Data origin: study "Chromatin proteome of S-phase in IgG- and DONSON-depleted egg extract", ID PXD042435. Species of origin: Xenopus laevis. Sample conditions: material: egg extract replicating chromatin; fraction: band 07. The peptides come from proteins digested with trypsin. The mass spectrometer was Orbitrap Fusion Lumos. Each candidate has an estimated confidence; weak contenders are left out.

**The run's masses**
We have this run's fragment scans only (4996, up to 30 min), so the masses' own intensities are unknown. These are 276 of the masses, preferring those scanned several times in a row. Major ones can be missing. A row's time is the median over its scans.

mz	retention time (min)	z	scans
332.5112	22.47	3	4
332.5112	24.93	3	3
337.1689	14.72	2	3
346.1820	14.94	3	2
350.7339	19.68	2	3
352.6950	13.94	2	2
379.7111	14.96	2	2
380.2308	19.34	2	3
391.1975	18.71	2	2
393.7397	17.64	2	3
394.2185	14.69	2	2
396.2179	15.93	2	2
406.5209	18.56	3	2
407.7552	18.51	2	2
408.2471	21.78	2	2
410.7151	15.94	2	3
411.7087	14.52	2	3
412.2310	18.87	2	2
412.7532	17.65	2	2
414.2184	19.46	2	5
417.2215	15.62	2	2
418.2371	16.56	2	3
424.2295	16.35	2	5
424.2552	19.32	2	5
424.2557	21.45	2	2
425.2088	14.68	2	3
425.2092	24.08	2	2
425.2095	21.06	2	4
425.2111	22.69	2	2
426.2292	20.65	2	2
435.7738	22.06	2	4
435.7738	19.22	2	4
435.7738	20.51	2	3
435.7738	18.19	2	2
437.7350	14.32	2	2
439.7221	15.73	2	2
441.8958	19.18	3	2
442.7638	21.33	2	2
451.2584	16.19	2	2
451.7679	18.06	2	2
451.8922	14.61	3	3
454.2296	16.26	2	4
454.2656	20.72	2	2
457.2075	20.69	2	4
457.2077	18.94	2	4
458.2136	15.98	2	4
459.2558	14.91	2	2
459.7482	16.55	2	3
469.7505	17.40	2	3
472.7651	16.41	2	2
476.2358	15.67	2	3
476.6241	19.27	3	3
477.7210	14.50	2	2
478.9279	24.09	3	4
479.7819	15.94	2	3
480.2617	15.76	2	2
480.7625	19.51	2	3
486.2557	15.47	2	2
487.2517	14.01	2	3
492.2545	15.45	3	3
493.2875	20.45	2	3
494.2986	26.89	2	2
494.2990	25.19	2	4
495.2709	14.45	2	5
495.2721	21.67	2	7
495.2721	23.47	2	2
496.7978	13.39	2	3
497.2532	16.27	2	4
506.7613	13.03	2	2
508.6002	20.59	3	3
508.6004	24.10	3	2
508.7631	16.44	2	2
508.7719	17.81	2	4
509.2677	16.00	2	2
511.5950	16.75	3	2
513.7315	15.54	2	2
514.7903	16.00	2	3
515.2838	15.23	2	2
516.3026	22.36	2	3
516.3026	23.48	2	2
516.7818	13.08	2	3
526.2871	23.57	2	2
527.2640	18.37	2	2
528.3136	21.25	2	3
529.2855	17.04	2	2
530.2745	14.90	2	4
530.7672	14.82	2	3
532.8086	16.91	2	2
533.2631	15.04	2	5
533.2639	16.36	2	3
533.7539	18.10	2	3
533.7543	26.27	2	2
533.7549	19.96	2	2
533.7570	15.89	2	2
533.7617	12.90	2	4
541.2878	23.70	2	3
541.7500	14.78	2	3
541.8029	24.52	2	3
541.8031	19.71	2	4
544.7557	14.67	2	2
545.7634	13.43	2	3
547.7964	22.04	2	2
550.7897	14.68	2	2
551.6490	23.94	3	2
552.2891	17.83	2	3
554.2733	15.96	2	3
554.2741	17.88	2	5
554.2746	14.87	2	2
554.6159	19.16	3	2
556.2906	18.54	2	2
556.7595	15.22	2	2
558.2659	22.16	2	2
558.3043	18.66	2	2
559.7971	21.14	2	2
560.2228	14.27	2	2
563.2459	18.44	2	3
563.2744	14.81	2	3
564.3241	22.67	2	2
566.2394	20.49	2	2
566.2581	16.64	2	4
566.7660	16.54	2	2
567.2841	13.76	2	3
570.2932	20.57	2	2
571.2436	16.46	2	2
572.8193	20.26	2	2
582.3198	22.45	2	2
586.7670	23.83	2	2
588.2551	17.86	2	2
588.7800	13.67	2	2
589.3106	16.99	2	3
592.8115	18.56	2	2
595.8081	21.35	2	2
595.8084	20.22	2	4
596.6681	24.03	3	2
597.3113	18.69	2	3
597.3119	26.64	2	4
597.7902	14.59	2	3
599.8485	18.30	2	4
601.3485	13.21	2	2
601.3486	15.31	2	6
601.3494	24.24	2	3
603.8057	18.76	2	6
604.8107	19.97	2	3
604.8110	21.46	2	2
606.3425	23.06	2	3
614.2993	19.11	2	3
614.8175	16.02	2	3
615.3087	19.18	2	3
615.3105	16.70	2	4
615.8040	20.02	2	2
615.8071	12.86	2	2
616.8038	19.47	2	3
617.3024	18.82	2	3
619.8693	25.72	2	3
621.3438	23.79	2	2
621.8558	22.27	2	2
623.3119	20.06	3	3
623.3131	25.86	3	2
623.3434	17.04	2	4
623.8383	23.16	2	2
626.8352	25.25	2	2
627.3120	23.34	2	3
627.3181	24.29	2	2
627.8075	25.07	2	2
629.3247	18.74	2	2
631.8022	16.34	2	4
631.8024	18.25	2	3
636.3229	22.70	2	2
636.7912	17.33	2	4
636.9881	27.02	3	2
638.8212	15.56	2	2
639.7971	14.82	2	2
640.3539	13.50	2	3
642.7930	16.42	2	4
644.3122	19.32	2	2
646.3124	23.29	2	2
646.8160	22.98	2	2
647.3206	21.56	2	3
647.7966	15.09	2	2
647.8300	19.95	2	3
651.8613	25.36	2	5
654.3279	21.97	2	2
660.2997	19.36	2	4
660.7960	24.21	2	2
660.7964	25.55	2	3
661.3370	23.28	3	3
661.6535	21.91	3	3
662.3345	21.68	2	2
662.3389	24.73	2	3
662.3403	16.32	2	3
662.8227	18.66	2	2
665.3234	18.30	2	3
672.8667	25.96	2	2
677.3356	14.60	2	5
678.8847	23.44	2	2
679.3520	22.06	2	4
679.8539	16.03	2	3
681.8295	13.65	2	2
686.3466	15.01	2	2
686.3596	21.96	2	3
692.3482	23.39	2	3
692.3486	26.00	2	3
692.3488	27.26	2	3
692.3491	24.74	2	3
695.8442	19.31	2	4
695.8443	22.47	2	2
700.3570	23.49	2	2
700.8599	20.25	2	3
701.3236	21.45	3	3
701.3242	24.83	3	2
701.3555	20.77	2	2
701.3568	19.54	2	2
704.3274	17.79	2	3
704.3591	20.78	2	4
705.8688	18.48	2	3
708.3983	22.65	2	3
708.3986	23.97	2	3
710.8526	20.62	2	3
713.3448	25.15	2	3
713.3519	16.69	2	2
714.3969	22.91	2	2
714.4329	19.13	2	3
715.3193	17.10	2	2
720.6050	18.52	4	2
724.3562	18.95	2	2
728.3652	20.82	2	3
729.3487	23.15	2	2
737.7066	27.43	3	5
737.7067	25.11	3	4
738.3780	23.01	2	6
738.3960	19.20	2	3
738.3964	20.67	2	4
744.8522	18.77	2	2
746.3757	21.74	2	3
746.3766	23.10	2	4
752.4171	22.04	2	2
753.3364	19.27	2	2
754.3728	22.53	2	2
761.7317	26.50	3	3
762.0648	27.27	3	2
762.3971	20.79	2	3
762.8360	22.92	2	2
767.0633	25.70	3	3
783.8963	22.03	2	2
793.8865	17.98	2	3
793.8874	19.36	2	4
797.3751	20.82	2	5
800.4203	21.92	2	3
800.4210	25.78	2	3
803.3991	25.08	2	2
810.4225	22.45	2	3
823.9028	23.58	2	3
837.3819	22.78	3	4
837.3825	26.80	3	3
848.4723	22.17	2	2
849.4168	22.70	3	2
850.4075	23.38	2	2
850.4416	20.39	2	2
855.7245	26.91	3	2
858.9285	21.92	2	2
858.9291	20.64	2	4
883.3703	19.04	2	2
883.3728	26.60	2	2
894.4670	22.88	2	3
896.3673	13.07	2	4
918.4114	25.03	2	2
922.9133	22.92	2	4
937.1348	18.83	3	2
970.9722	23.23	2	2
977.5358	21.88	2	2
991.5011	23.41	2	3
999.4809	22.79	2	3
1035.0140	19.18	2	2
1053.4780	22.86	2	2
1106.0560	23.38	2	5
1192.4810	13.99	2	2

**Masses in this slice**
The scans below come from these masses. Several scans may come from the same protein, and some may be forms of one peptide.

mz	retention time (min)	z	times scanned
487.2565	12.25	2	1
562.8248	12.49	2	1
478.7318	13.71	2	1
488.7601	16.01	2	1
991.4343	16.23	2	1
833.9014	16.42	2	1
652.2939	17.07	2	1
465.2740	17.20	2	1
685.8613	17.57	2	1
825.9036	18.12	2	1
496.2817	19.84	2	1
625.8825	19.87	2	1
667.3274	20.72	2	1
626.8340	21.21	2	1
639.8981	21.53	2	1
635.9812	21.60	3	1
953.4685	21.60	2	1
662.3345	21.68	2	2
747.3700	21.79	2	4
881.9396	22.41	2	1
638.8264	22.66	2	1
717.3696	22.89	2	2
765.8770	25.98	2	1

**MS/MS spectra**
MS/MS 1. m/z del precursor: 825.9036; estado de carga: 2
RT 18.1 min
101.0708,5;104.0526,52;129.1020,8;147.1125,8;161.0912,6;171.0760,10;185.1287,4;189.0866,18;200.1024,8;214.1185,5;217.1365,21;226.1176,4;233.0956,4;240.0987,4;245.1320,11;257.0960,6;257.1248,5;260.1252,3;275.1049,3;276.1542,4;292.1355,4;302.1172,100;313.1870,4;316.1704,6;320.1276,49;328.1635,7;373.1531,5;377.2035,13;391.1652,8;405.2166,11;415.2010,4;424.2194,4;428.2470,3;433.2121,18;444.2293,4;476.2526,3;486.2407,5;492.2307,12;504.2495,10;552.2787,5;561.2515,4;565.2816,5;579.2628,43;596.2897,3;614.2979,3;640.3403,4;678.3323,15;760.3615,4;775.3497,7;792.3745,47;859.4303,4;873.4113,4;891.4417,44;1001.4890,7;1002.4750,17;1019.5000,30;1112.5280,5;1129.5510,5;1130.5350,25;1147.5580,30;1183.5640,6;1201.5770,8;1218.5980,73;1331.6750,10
Annotated peaks:
| m/z | ion |
|---|---|
| 302.1172 | b3-H2O |
| 1218.5980 | y11 |
| 104.0526 | Imm-M |
| 320.1276 | b3 |
| 792.3745 | y7 |
| 891.4417 | y8 |
| 579.2628 | y5 |
| 1019.5000 | y9 |
| 1147.5580 | y10 |
| 1130.5350 | y10-NH3 |
| 217.1365 | internal-MI-CO |
| 433.2121 | b4 |
| 189.0866 | b2 |
| 1002.4750 | y9-NH3 |
| 678.3323 | y6 |
| 377.2035 | y3 |
| 492.2307 | y4 |
| 245.1320 | internal-MI |
| 405.2166 | a4 |
| 1331.6750 | y12 |
| 504.2495 | b5 |
| 171.0760 | b2-H2O |
| 1201.5770 | y11-NH3 |
| 200.1024 | internal-AQ |
| 147.1125 | y1 |
| 129.1020 | y1-H2O |
| 328.1635 | internal-AQQ |
| 775.3497 | y7-NH3 |
| 1001.4890 | y9-H2O |
| 161.0912 | a2 |
| 316.1704 | internal-MIA |
| 1129.5510 | y10-H2O |
| 565.2816 | y10-H2O(2+) |
| 486.2407 | b5-H2O |
| 257.1248 | internal-QQ |
| 214.1185 | internal-VN |
| 101.0708 | Imm-Q |
| 561.2515 | y5-H2O |
| 313.1870 | internal-IAQ |
| 292.1355 | a3 |
| 760.3615 | b7 |
| 185.1287 | internal-IA |
| 444.2293 | internal-MIAQ |
| 415.2010 | b4-H2O |
| 859.4303 | b8 |
| 233.0956 | internal-TM |
| 276.1542 | y2 |
| 614.2979 | b6-H2O |
| 476.2526 | a5 |
Candidates:
#1 STMIAQQVNVSDTEK 99%
Source protein: Ran GTPase-activating protein 1 (rangap1.L, Q7ZY43)

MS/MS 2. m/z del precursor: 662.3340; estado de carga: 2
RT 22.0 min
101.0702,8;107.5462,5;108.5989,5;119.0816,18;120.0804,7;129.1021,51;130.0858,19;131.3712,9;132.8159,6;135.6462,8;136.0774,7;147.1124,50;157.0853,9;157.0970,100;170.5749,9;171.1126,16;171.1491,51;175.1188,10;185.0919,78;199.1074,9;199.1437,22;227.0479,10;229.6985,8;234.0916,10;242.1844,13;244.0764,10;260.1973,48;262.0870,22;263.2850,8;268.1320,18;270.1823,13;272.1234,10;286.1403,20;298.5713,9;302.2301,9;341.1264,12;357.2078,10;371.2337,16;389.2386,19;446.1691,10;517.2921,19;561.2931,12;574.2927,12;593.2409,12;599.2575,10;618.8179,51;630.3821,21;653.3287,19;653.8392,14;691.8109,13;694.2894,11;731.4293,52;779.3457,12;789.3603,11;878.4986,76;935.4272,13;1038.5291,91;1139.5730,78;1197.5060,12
Annotated peaks:
| m/z | ion |
|---|---|
| 157.0970 | a2 |
| 1038.5291 | y8 |
| 1139.5730 | y9 |
| 185.0919 | b2 |
| 878.4986 | y7 |
| 731.4293 | y6 |
| 618.8179 | y10(2+) |
| 129.1021 | y1-H2O |
| 147.1124 | y1 |
| 260.1973 | y2 |
| 262.0870 | internal-TC(+57.02) |
| 630.3821 | y5 |
| 286.1403 | b3 |
| 653.3287 | prec-H2O(2+) |
| 130.0858 | y1-NH3 |
| 389.2386 | y3 |
| 517.2921 | y4 |
| 268.1320 | b3-H2O |
| 171.1126 | internal-PT-CO |
| 371.2337 | y3-H2O |
| 935.4272 | b8 |
| 242.1844 | y2-H2O |
| 561.2931 | y9-H2O(2+) |
| 593.2409 | b5 |
| 694.2894 | b6 |
| 789.3603 | b7-H2O |
| 446.1691 | b4 |
| 357.2078 | y6-H2O(2+) |
| 234.0916 | internal-TC(+57.02)-CO |
| 244.0764 | internal-TC(+57.02)-H2O |
| 199.1074 | internal-PT |
| 101.0702 | Imm-Q |
| 120.0804 | Imm-F |
Candidates:
#1 SPTC(+57.02)FTLQELK 99%
Source protein: Ran GTPase-activating protein 1 (rangap1.L, Q7ZY43)

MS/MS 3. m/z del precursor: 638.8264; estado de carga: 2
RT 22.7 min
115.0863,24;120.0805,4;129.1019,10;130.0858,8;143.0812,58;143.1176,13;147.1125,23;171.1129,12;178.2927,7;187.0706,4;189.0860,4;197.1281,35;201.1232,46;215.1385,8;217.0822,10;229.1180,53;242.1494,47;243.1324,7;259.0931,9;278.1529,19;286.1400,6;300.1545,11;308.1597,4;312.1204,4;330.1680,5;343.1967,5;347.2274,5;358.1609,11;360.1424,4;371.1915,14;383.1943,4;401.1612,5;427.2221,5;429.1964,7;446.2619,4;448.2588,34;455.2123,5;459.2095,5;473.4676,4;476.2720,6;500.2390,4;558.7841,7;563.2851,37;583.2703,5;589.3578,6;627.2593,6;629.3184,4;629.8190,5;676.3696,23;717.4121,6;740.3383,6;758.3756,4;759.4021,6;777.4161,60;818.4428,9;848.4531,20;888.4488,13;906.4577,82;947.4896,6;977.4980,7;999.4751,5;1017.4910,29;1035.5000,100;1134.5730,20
Annotated peaks:
| m/z | ion |
|---|---|
| 1035.5000 | y9 |
| 906.4577 | y8 |
| 777.4161 | y7 |
| 143.0812 | b2 |
| 229.1180 | internal-VE |
| 242.1494 | b3 |
| 201.1232 | internal-VE-CO |
| 563.2851 | y5 |
| 197.1281 | internal-TI-H2O |
| 448.2588 | y4 |
| 1017.4910 | y9-H2O |
| 115.0863 | a2 |
| 147.1125 | y1 |
| 676.3696 | y6 |
| 1134.5730 | y10 |
| 278.1529 | y2 |
| 371.1915 | b4 |
| 143.1176 | internal-AV-CO |
| 888.4488 | y8-H2O |
| 171.1129 | internal-AV |
| 358.1609 | internal-VEE |
| 300.1545 | internal-AVE |
| 129.1019 | y1-H2O |
| 259.0931 | internal-EE |
| 215.1385 | internal-TI |
| 130.0858 | y1-NH3 |
| 558.7841 | y10-H2O(2+) |
| 429.1964 | internal-AVEE |
| 286.1400 | internal-IDG |
| 759.4021 | y7-H2O |
| 459.2095 | internal-VEET |
| 343.1967 | a4 |
| 330.1680 | internal-TID |
| 583.2703 | b6-H2O |
| 629.8190 | prec-H2O(2+) |
| 360.1424 | internal-EET |
| 500.2390 | b5 |
Candidates:
#1 AAVEETIDGLMK 99%
Source protein: Ran GTPase-activating protein 1 (rangap1.L, Q7ZY43)

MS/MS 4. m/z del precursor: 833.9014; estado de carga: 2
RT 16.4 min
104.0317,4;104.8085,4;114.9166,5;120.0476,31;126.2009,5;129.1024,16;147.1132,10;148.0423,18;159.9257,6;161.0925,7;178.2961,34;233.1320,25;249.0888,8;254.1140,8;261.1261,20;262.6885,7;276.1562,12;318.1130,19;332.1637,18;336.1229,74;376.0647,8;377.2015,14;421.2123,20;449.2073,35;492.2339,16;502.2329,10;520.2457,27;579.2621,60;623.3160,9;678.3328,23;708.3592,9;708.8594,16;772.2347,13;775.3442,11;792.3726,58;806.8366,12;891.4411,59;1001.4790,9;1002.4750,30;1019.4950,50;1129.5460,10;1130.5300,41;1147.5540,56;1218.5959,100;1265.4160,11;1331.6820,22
Compared with scan 1, the neutral mass is about 16.00 Da heavier. Shared peaks include scan 1's y5, y6, y7, y8, y9, y10, y11 and y12. Shifted by that mass: that scan's b3 to 336.1229, b4 to 449.2073, b5 to 520.2457.
Annotated peaks:
| m/z | ion |
|---|---|
| 1218.5959 | y11 |
| 336.1229 | b3 |
| 579.2621 | y5 |
| 891.4411 | y8 |
| 792.3726 | y7 |
| 1147.5540 | y10 |
| 1019.4950 | y9 |
| 1130.5300 | y10-NH3 |
| 449.2073 | b4 |
| 1002.4750 | y9-NH3 |
| 520.2457 | b5 |
| 233.1320 | internal-M(+15.99)I-CO |
| 678.3328 | y6 |
| 1331.6820 | y12 |
| 421.2123 | a4 |
| 261.1261 | internal-M(+15.99)I |
| 318.1130 | b3-H2O |
| 332.1637 | internal-M(+15.99)IA |
| 492.2339 | y4 |
| 129.1024 | y1-H2O |
| 377.2015 | y3 |
| 276.1562 | y2 |
| 775.3442 | y7-NH3 |
| 1129.5460 | y10-H2O |
| 147.1132 | y1 |
| 502.2329 | b5-H2O |
| 1001.4790 | y9-H2O |
| 249.0888 | internal-TM(+15.99) |
| 161.0925 | a2 |
Candidates:
#1 STM(+15.99)IAQQVNVSDTEK 99%
Source protein: Ran GTPase-activating protein 1 (rangap1.L, Q7ZY43)

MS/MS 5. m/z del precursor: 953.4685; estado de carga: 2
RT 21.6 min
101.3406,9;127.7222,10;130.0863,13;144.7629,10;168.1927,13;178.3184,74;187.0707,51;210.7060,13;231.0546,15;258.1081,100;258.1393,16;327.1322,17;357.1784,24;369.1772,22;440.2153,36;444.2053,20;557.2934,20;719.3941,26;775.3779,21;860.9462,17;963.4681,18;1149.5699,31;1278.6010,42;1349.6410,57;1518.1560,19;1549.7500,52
Annotated peaks:
| m/z | ion |
|---|---|
| 258.1081 | b3 |
| 1349.6410 | y12 |
| 1549.7500 | y14 |
| 187.0707 | b2 |
| 1278.6010 | y11 |
| 1149.5699 | y10 |
| 719.3941 | y6 |
| 357.1784 | b4 |
| 775.3779 | y14(2+) |
| 444.2053 | b5 |
| 557.2934 | b6 |
| 963.4681 | y8 |
| 130.0863 | y1-NH3 |
Candidates:
#1 DAAVSLAESVEDKSDLEK 99%
Source protein: Ran GTPase-activating protein 1 (rangap1.L, Q7ZY43)

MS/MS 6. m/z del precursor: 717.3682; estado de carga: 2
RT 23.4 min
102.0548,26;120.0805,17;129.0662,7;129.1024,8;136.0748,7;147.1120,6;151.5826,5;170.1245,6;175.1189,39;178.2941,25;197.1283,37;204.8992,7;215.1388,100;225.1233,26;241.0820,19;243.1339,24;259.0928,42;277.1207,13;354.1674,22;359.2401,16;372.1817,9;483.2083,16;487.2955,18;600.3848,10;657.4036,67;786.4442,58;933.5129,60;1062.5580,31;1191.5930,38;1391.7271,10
Annotated peaks:
| m/z | ion |
|---|---|
| 215.1388 | a2 |
| 657.4036 | y6 |
| 933.5129 | y8 |
| 786.4442 | y7 |
| 259.0928 | internal-EE |
| 175.1189 | y1 |
| 1191.5930 | y10 |
| 1062.5580 | y9 |
| 225.1233 | b2-H2O |
| 102.0548 | a1 |
| 243.1339 | b2 |
| 354.1674 | b3-H2O |
| 241.0820 | internal-EE-H2O |
| 487.2955 | y4 |
| 120.0805 | Imm-F |
| 483.2083 | b4-H2O |
| 359.2401 | y3 |
| 277.1207 | internal-EF |
| 600.3848 | y5 |
| 372.1817 | b3 |
Candidates:
#1 EIEEFEGLQALR 99%
Source protein: Ran GTPase-activating protein 1 (rangap1.L, Q7ZY43)

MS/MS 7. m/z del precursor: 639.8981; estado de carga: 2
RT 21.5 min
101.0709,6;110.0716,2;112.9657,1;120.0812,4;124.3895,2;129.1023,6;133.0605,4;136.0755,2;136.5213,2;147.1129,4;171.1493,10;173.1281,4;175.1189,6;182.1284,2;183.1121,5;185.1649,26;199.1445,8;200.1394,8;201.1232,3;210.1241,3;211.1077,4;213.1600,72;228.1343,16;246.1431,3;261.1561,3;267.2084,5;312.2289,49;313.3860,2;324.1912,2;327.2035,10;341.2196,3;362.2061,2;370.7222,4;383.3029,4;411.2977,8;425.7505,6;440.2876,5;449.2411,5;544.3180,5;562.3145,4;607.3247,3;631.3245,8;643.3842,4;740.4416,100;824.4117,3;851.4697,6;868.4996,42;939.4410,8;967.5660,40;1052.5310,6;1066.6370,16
Annotated peaks:
| m/z | ion |
|---|---|
| 740.4416 | y6 |
| 213.1600 | b2 |
| 312.2289 | b3 |
| 868.4996 | y7 |
| 967.5660 | y8 |
| 185.1649 | a2 |
| 228.1343 | internal-VQ |
| 1066.6370 | y9 |
| 171.1493 | internal-VV-CO |
| 327.2035 | internal-VVQ |
| 199.1445 | internal-VV |
| 411.2977 | b4 |
| 200.1394 | internal-VQ-CO |
| 175.1189 | y1 |
| 851.4697 | y7-NH3 |
| 101.0709 | Imm-Q |
| 440.2876 | internal-LVVQ |
| 544.3180 | y4 |
| 643.3842 | y5 |
| 370.7222 | y6(2+) |
| 383.3029 | a4 |
| 362.2061 | y6-NH3(2+) |
Candidates:
#1 VLVVQPVQQLR 99%
Source protein: FA complementation group G S homeolog isoform X1 (fancg.S, A0A1L8HS68)

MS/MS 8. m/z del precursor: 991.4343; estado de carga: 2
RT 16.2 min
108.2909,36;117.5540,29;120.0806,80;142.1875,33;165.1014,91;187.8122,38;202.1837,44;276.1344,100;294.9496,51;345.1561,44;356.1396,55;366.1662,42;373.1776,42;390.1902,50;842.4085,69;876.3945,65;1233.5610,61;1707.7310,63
Annotated peaks:
| m/z | ion |
|---|---|
| 276.1344 | b2 |
| 120.0806 | Imm-F |
| 876.3945 | y7 |
| 1233.5610 | y10 |
| 345.1561 | b3-H2O |
| 373.1776 | y3-NH3 |
Candidates:
#1 FQSEEQQQTEDELQDK 60%
Source protein: Beta-casein (CSN2, P02666, Bos taurus), a common contaminant, if the peptide is right

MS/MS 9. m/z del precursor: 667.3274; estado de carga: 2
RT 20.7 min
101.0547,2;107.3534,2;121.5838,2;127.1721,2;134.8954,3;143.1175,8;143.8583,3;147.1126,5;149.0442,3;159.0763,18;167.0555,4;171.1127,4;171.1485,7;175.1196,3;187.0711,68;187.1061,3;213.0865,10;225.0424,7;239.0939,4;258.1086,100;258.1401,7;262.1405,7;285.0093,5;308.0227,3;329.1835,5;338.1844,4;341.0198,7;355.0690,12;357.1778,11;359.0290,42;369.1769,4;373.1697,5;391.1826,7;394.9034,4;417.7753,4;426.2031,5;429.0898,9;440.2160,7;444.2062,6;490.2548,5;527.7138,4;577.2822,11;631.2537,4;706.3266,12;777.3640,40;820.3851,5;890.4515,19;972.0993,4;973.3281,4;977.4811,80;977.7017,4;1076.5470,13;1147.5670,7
Compared with scan 5, this peptide measures about 572.28 Da lighter. Shared peaks include that scan's b2, b3, b4 and b5. Moved by the same mass: that scan's y6 to 147.1126 (y1 here), y8 to 391.1826 (y3 here), y10 to 577.2822 (y5 here), y11 to 706.3266 (y6 here), y12 to 777.3640 (y7 here).
Annotated peaks:
| m/z | ion |
|---|---|
| 258.1086 | b3 |
| 977.4811 | y9 |
| 187.0711 | b2 |
| 777.3640 | y7 |
| 890.4515 | y8 |
| 159.0763 | a2 |
| 1076.5470 | y10 |
| 706.3266 | y6 |
| 577.2822 | y5 |
| 357.1778 | b4 |
| 143.1175 | internal-AV-CO |
| 391.1826 | y3 |
| 262.1405 | y2 |
| 444.2062 | b5 |
| 147.1126 | y1 |
| 329.1835 | a4 |
| 426.2031 | b5-H2O |
| 490.2548 | y4 |
| 373.1697 | y3-H2O |
| 171.1127 | internal-AV |
| 187.1061 | internal-VS |
Candidates:
#1 DAAVSLAESVEDK 99%
Source protein: Ran GTPase-activating protein 1 (rangap1.L, Q7ZY43)

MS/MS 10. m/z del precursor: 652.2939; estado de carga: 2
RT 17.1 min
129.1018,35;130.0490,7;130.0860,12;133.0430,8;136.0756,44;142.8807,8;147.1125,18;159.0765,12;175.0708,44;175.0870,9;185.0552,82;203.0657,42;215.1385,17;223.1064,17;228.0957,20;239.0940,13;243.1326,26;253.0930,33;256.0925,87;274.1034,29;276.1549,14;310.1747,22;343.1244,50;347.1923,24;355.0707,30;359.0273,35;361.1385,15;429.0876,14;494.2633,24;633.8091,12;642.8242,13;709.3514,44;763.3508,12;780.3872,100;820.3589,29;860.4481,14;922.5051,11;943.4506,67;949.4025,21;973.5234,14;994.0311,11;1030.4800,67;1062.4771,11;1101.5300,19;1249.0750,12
Annotated peaks:
| m/z | ion |
|---|---|
| 780.3872 | y7 |
| 256.0925 | b3-H2O |
| 185.0552 | b2-H2O |
| 943.4506 | y8 |
| 1030.4800 | y9 |
| 343.1244 | b4-H2O |
| 709.3514 | y6 |
| 175.0708 | a2 |
| 136.0756 | Imm-Y |
| 203.0657 | b2 |
| 129.1018 | y1-H2O |
| 274.1034 | b3 |
| 347.1923 | y3 |
| 494.2633 | y4 |
| 1101.5300 | y10 |
| 147.1125 | y1 |
| 361.1385 | b4 |
| 276.1549 | y2 |
| 130.0860 | y1-NH3 |
| 159.0765 | internal-SA |
Candidates:
#1 DSASYANTFAEK 99%
Source protein: FA complementation group G S homeolog isoform X1 (fancg.S, A0A1L8HS68)

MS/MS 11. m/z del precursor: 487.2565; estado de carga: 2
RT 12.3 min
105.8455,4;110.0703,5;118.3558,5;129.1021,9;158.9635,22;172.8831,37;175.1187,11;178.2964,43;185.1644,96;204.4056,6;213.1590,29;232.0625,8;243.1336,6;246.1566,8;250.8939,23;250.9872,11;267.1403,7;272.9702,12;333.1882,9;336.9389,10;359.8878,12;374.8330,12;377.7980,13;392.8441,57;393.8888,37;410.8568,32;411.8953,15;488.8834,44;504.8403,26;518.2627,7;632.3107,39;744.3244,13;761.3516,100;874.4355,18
Annotated peaks:
| m/z | ion |
|---|---|
| 761.3516 | y7 |
| 185.1644 | a2 |
| 632.3107 | y6 |
| 213.1590 | b2 |
| 874.4355 | y8 |
| 744.3244 | y7-NH3 |
| 175.1187 | y1 |
| 333.1882 | y3 |
| 246.1566 | y2 |
| 518.2627 | y5 |
| 243.1336 | internal-LE |
Candidates:
#1 VLENNASAR 99%
Source protein: Ran GTPase-activating protein 1 (rangap1.L, Q7ZY43)

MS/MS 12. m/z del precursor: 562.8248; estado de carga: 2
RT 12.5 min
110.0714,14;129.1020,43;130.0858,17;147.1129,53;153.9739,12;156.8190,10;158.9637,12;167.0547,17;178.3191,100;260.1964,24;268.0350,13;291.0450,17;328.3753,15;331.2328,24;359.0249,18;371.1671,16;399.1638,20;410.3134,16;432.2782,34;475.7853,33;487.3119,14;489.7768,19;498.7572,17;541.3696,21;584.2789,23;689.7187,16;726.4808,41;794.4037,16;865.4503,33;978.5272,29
Annotated peaks:
| m/z | ion |
|---|---|
| 147.1129 | y1 |
| 129.1020 | y1-H2O |
| 726.4808 | y7 |
| 432.2782 | y8(2+) |
| 865.4503 | b9 |
| 475.7853 | y9(2+) |
| 978.5272 | b10 |
| 331.2328 | y3 |
| 260.1964 | y2 |
| 584.2789 | b6 |
| 541.3696 | y5 |
| 399.1638 | b4 |
| 489.7768 | b10(2+) |
| 130.0858 | y1-NH3 |
| 371.1671 | a4 |
| 794.4037 | b8 |
| 110.0714 | Imm-H |
Candidates:
#1 SSSHGKPLALK 99%
Source protein: Ran GTPase-activating protein 1 (rangap1.L, Q7ZY43)

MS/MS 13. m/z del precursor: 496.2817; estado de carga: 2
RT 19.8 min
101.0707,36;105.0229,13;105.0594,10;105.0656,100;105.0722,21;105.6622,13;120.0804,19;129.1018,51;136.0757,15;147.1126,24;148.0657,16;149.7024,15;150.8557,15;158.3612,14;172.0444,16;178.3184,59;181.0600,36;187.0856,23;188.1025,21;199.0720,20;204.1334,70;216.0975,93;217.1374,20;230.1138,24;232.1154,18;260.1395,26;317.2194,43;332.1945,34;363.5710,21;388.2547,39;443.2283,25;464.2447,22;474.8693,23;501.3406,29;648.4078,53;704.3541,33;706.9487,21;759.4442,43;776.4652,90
Annotated peaks:
| m/z | ion |
|---|---|
| 216.0975 | b2 |
| 776.4652 | y7 |
| 204.1334 | y2 |
| 648.4078 | y6 |
| 129.1018 | y1-H2O |
| 759.4442 | y7-NH3 |
| 317.2194 | y3 |
| 388.2547 | y4 |
| 101.0707 | Imm-Q |
| 332.1945 | internal-FLA |
| 501.3406 | y5 |
| 147.1126 | y1 |
| 188.1025 | a2 |
| 199.0720 | b2-NH3 |
| 120.0804 | Imm-F |
Candidates:
#1 SQQFLALGK 99%
Source protein: FA complementation group G S homeolog isoform X1 (fancg.S, A0A1L8HS68)

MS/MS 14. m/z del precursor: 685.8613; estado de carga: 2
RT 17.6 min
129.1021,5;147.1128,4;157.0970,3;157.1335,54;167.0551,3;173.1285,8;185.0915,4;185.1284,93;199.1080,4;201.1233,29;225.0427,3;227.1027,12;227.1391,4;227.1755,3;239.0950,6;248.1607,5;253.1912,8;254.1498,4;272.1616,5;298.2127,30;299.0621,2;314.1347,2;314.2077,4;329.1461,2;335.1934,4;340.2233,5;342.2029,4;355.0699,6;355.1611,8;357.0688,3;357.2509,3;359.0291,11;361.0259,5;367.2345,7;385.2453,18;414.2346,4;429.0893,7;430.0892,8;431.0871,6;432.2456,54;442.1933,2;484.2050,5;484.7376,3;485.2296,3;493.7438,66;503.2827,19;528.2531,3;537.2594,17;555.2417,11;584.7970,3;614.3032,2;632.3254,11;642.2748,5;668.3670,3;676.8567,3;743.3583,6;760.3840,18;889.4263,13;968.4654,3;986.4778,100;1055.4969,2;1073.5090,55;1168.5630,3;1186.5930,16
Annotated peaks:
| m/z | ion |
|---|---|
| 986.4778 | y9 |
| 185.1284 | b2 |
| 493.7438 | y9(2+) |
| 1073.5090 | y10 |
| 432.2456 | y4 |
| 157.1335 | a2 |
| 298.2127 | b3 |
| 201.1233 | internal-LS |
| 503.2827 | y5 |
| 760.3840 | y7 |
| 385.2453 | b4 |
| 537.2594 | y10(2+) |
| 1186.5930 | y11 |
| 889.4263 | y8 |
| 227.1027 | internal-PE |
| 632.3254 | y6 |
| 555.2417 | internal-PEQEA |
| 173.1285 | internal-LS-CO |
| 355.1611 | internal-PEQ |
| 367.2345 | b4-H2O |
| 743.3583 | y7-NH3 |
| 484.2050 | internal-PEQE |
| 129.1021 | y1-H2O |
| 248.1607 | y2 |
| 185.0915 | internal-SP |
| 335.1934 | y3 |
| 199.1080 | internal-PE-CO |
| 147.1128 | y1 |
| 314.2077 | internal-LLS |
| 414.2346 | y4-H2O |
| 157.0970 | internal-SP-CO |
| 584.7970 | y11-H2O(2+) |
| 485.2296 | y9-NH3(2+) |
| 357.2509 | a4 |
| 676.8567 | prec-H2O(2+) |
| 528.2531 | y10-H2O(2+) |
| 484.7376 | y9-H2O(2+) |
| 227.1755 | internal-LL |
| 968.4654 | y9-H2O |
| 1055.4969 | y10-H2O |
| 314.1347 | internal-SPE |
| 442.1933 | internal-SPEQ |
| 329.1461 | internal-QEA |
Candidates:
#1 ALLSPEQEAPSTK 99%
Source protein: FA complementation group G S homeolog isoform X1 (fancg.S, A0A1L8HS68)

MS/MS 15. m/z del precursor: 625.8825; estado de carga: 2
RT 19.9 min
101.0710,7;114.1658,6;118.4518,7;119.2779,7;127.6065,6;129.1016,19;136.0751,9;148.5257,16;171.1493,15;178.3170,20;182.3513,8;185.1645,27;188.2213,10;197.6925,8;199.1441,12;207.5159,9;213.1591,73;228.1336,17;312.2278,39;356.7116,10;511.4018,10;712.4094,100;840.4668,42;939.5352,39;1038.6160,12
Annotated peaks:
| m/z | ion |
|---|---|
| 712.4094 | y6 |
| 213.1591 | b2 |
| 840.4668 | y7 |
| 312.2278 | b3 |
| 939.5352 | y8 |
| 185.1645 | a2 |
| 228.1336 | internal-VQ |
| 171.1493 | internal-VV-CO |
| 199.1441 | internal-VV |
| 356.7116 | y6(2+) |
| 101.0710 | Imm-Q |
Candidates:
#1 VLVVQPAQQLR 90%
Source protein: a variant or close relative of FA complementation group G S homeolog isoform X1 (fancg.S, A0A1L8HS68)

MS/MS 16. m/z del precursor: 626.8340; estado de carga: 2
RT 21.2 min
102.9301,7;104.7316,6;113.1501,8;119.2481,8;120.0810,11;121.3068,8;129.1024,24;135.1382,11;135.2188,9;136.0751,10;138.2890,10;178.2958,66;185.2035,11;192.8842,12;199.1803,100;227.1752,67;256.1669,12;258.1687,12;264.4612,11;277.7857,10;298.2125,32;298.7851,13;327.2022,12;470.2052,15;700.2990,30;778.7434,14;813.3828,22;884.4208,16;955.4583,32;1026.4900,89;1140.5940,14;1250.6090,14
Annotated peaks:
| m/z | ion |
|---|---|
| 199.1803 | a2 |
| 1026.4900 | y9 |
| 227.1752 | b2 |
| 298.2125 | b3 |
| 955.4583 | y8 |
| 700.2990 | y5 |
| 129.1024 | y1-H2O |
| 813.3828 | y6 |
| 884.4208 | y7 |
| 470.2052 | y3 |
| 256.1669 | internal-LAA |
| 327.2022 | internal-LAAA |
| 136.0751 | Imm-Y |
Candidates:
#1 ILAAALTEC(+57.02)YK 99%
Source protein: Ran GTPase-activating protein 1 (rangap1.L, Q7ZY43)

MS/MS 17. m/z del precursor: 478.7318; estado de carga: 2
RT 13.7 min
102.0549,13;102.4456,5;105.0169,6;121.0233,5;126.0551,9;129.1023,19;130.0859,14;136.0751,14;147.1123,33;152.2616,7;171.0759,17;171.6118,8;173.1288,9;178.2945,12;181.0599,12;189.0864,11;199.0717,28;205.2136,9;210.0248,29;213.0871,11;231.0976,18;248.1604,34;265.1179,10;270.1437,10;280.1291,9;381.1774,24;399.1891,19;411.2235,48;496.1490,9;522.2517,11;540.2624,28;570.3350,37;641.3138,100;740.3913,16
Annotated peaks:
| m/z | ion |
|---|---|
| 641.3138 | y5 |
| 411.2235 | y3 |
| 248.1604 | y2 |
| 147.1123 | y1 |
| 199.0717 | b2-H2O |
| 540.2624 | y4 |
| 129.1023 | y1-H2O |
| 399.1891 | b4-H2O |
| 231.0976 | internal-TE |
| 136.0751 | Imm-Y |
| 130.0859 | y1-NH3 |
| 102.0549 | a1 |
| 189.0864 | a2 |
| 522.2517 | y4-H2O |
| 213.0871 | internal-TE-H2O |
| 265.1179 | internal-YT |
Candidates:
#1 ESVTEYTK 99%
Source protein: FA complementation group G S homeolog isoform X1 (fancg.S, A0A1L8HS68)

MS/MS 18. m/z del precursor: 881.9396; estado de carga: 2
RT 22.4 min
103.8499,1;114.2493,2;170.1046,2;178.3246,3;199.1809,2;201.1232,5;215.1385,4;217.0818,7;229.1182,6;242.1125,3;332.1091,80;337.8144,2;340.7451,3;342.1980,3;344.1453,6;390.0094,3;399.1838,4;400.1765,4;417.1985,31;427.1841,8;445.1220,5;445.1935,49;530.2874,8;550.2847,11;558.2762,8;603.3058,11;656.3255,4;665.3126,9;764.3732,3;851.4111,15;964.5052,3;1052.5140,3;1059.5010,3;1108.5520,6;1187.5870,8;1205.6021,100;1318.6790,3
Annotated peaks:
| m/z | ion |
|---|---|
| 1205.6021 | y12 |
| 332.1091 | b3 |
| 445.1935 | b4 |
| 417.1985 | y8-H2O(2+) |
| 851.4111 | y8 |
| 603.3058 | y12(2+) |
| 550.2847 | y5 |
| 665.3126 | y6 |
| 558.2762 | b5 |
| 1187.5870 | y12-H2O |
| 427.1841 | b4-H2O |
| 217.0818 | b2 |
| 229.1182 | internal-DL |
| 344.1453 | internal-DDL |
| 1108.5520 | y11 |
| 201.1232 | internal-SL |
| 764.3732 | y7 |
| 964.5052 | y9 |
| 242.1125 | internal-PGS |
| 1318.6790 | y13 |
Candidates:
#1 TDDLIPGSLSVDSTQSK 99%
Source protein: FA complementation group G S homeolog isoform X1 (fancg.S, A0A1L8HS68)

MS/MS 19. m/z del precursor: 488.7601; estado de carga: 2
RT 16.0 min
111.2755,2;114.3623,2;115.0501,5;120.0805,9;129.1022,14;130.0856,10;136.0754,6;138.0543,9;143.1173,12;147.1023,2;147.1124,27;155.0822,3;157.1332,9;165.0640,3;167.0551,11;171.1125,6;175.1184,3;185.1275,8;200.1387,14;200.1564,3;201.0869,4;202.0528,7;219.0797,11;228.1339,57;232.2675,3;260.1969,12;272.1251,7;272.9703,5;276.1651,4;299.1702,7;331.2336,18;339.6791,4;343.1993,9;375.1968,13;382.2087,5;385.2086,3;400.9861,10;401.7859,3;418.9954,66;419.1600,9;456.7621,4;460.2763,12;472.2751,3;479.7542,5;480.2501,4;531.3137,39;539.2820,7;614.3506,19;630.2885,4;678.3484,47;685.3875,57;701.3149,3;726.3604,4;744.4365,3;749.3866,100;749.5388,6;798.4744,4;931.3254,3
Annotated peaks:
| m/z | ion |
|---|---|
| 749.3866 | y7 |
| 228.1339 | b3 |
| 685.3875 | y7-CH4SO |
| 678.3484 | y6 |
| 531.3137 | y5 |
| 147.1124 | y1 |
| 614.3506 | y6-CH4SO |
| 331.2336 | y3 |
| 200.1387 | a3 |
| 129.1022 | y1-H2O |
| 375.1968 | y7(2+) |
| 460.2763 | y4 |
| 143.1173 | internal-GI-CO |
| 260.1969 | y2 |
| 219.0797 | internal-AM(+15.99) |
| 130.0856 | y1-NH3 |
| 419.1600 | internal-AM(+15.99)AE |
| 343.1993 | y7-CH4SO(2+) |
| 157.1332 | internal-IA-CO |
| 185.1275 | internal-IA |
| 299.1702 | b4 |
| 272.1251 | internal-AEA |
| 171.1125 | internal-GI |
| 115.0501 | b2 |
| 382.2087 | b5-CH4SO |
| 479.7542 | prec-H2O(2+) |
| 798.4744 | y8-CH4SO |
| 480.2501 | prec-NH3(2+) |
| 456.7621 | prec-CH4SO(2+) |
| 339.6791 | y6(2+) |
| 201.0869 | internal-AE |
| 385.2086 | internal-AEAL |
Candidates:
#1 GGIAM(+15.99)AEALK 99%
Source protein: Ran GTPase-activating protein 1 (rangap1.L, Q7ZY43)

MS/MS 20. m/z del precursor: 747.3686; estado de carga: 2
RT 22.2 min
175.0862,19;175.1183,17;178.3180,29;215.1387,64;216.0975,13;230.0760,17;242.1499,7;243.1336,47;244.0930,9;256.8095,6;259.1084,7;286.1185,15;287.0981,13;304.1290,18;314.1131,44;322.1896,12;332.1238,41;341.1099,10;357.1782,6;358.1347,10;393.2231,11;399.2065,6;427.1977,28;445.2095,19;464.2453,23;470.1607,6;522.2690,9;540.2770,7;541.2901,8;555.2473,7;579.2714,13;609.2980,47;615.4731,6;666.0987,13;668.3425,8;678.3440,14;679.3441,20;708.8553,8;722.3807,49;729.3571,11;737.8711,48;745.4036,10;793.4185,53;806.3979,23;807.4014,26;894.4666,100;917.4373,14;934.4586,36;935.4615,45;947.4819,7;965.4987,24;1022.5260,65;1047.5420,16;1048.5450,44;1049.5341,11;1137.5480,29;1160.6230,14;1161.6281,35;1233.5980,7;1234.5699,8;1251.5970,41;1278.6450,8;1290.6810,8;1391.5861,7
Annotated peaks:
| m/z | ion |
|---|---|
| 894.4666 | y8 |
| 1022.5260 | y10 |
| 215.1387 | a2 |
| 793.4185 | y7 |
| 722.3807 | y6 |
| 243.1336 | b2 |
| 609.2980 | y5 |
| 1251.5970 | y12 |
| 1137.5480 | y11 |
| 965.4987 | y9 |
| 175.1183 | y1 |
| 230.0760 | internal-ND |
| 287.0981 | internal-NDG |
| 216.0975 | internal-EN-CO |
| 322.1896 | y2 |
| 393.2231 | y3 |
| 358.1347 | internal-NDGA |
| 522.2690 | y4 |
| 244.0930 | internal-EN |
| 1234.5699 | y12-NH3 |
| 1233.5980 | y12-H2O |
| 947.4819 | y9-H2O |
| 357.1782 | b3 |
Candidates:
#1 LENDGATALSEAFR 99%
Source protein: Ran GTPase-activating protein 1 (rangap1.L, Q7ZY43)

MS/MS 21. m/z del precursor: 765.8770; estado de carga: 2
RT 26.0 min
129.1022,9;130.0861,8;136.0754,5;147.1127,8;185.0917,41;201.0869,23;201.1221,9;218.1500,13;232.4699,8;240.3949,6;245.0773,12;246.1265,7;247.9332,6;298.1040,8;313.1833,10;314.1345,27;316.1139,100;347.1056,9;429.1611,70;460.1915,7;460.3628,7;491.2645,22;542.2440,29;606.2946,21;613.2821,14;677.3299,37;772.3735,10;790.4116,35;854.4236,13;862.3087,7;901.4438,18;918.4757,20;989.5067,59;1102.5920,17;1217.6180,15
Annotated peaks:
| m/z | ion |
|---|---|
| 316.1139 | internal-AED |
| 429.1611 | b4 |
| 989.5067 | y9 |
| 185.0917 | b2 |
| 677.3299 | y6 |
| 790.4116 | y7 |
| 542.2440 | b5 |
| 314.1345 | b3 |
| 201.0869 | internal-AE |
| 491.2645 | y4 |
| 606.2946 | y5 |
| 918.4757 | y8 |
| 901.4438 | y8-NH3 |
| 1102.5920 | y10 |
| 1217.6180 | y11 |
| 613.2821 | b6 |
| 218.1500 | y2 |
| 854.4236 | b8 |
| 245.0773 | internal-ED |
| 201.1221 | y2-NH3 |
| 129.1022 | y1-H2O |
| 130.0861 | y1-NH3 |
| 147.1127 | y1 |
| 298.1040 | internal-AED-H2O |
Candidates:
#1 (+42.01)-AAEDIAQLADC(+57.02)LAK 99%
Source protein: Ran GTPase-activating protein 1 (rangap1.L, Q7ZY43)

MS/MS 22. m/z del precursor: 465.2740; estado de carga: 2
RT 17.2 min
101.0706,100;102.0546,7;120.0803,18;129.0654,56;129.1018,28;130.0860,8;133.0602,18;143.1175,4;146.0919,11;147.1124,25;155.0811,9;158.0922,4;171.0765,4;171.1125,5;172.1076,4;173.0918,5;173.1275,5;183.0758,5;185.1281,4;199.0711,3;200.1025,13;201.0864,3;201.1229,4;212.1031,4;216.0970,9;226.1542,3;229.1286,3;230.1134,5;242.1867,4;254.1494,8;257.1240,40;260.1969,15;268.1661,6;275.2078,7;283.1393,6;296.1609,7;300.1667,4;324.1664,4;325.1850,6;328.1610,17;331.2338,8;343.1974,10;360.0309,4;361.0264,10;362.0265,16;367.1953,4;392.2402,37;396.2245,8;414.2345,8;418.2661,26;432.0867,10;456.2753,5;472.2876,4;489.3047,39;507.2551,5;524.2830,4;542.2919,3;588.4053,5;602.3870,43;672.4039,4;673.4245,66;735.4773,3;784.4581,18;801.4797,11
Annotated peaks:
| m/z | ion |
|---|---|
| 101.0706 | a2 |
| 673.4245 | y7 |
| 129.0654 | b2 |
| 602.3870 | y6 |
| 257.1240 | b3 |
| 489.3047 | y5 |
| 392.2402 | y8-H2O(2+) |
| 129.1018 | y1-H2O |
| 418.2661 | y4 |
| 147.1124 | y1 |
| 784.4581 | y8-NH3 |
| 328.1610 | b4 |
| 260.1969 | y2 |
| 200.1025 | internal-AQ |
| 801.4797 | y8 |
| 343.1974 | internal-AIAS |
| 331.2338 | y3 |
| 130.0860 | y1-NH3 |
| 230.1134 | internal-ASA |
| 212.1031 | internal-ASA-H2O |
| 172.1076 | internal-AQ-CO |
| 185.1281 | internal-AI |
| 300.1667 | a4 |
| 242.1867 | y2-H2O |
| 229.1286 | a3 |
Candidates:
#1 GAQAIASALK 99%
Source protein: Ran GTPase-activating protein 1 (rangap1.L, Q7ZY43)

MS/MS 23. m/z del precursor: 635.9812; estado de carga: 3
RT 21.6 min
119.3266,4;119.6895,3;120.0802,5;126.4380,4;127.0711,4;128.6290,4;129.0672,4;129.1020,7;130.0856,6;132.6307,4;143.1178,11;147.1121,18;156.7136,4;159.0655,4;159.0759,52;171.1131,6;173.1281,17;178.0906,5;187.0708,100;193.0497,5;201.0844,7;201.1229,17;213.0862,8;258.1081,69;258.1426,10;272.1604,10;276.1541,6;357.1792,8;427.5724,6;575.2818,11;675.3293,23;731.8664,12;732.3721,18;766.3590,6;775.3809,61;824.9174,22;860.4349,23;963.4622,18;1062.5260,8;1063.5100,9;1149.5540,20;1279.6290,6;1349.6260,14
The same neutral mass as scan 5, at another charge and at about the same time. The peaks in common include that scan's b2, b3, b4, y8, y10, y12 and y14(2+).
Annotated peaks:
| m/z | ion |
|---|---|
| 187.0708 | b2 |
| 258.1081 | b3 |
| 775.3809 | y14(2+) |
| 159.0759 | a2 |
| 675.3293 | y12(2+) |
| 860.4349 | y16(2+) |
| 824.9174 | y15(2+) |
| 1149.5540 | y10 |
| 732.3721 | y13(2+) isotope |
| 963.4622 | y8 |
| 147.1121 | y1 |
| 173.1281 | internal-SL-CO |
| 201.1229 | internal-SL |
| 1349.6260 | y12 |
| 731.8664 | y13(2+) |
| 575.2818 | y10(2+) |
| 143.1178 | internal-AV-CO |
| 258.1426 | y2-H2O |
| 272.1604 | internal-SLA |
| 1062.5260 | y9 |
| 357.1792 | b4 |
| 201.0844 | internal-AE |
| 129.1020 | y1-H2O |
| 130.0856 | y1-NH3 |
| 276.1541 | y2 |
| 171.1131 | internal-AV |
Candidates:
#1 DAAVSLAESVEDKSDLEK 99%
Source protein: Ran GTPase-activating protein 1 (rangap1.L, Q7ZY43)

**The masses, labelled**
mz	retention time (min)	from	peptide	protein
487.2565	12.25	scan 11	VLENNASAR	rangap1.L
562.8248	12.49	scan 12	SSSHGKPLALK	rangap1.L
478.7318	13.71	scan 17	ESVTEYTK	fancg.S
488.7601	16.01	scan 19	GGIAM(+15.99)AEALK	rangap1.L
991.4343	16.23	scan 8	FQSEEQQQTEDELQDK (uncertain)	CSN2 of Bos taurus, a contaminant, if the peptide is right
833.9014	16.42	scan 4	STM(+15.99)IAQQVNVSDTEK	rangap1.L
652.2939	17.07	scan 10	DSASYANTFAEK	fancg.S
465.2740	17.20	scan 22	GAQAIASALK	rangap1.L
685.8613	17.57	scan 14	ALLSPEQEAPSTK	fancg.S
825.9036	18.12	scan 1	STMIAQQVNVSDTEK	rangap1.L
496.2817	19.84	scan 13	SQQFLALGK	fancg.S
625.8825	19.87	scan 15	VLVVQPAQQLR	a variant or close relative of fancg.S
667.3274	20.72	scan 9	DAAVSLAESVEDK	rangap1.L
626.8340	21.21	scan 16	ILAAALTEC(+57.02)YK	rangap1.L
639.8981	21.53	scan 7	VLVVQPVQQLR	fancg.S
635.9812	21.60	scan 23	DAAVSLAESVEDKSDLEK	rangap1.L
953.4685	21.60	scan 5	DAAVSLAESVEDKSDLEK	rangap1.L
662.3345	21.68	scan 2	SPTC(+57.02)FTLQELK	rangap1.L
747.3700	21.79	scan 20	LENDGATALSEAFR	rangap1.L
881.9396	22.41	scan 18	TDDLIPGSLSVDSTQSK	fancg.S
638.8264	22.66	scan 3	AAVEETIDGLMK	rangap1.L
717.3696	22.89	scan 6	EIEEFEGLQALR	rangap1.L
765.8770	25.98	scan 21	(+42.01)-AAEDIAQLADC(+57.02)LAK	rangap1.L

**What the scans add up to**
- Scans 1, 2, 3, 4, 5, 6, 9, 11, 12, 16, 19, 20, 21, 22 and 23: 13 peptides of Ran GTPase-activating protein 1 (rangap1.L, Q7ZY43). These scans cover residues 2-15, 44-55, 138-148, 161-171, 173-183, 192-205, 252-261, 280-289, 308-325, 451-465, 485-496 and 566-574 of its 584 residues.
- Scans 7, 10, 13, 14, 15, 17 and 18: 7 peptides of FA complementation group G S homeolog isoform X1 (fancg.S, A0A1L8HS68) or of its close relatives.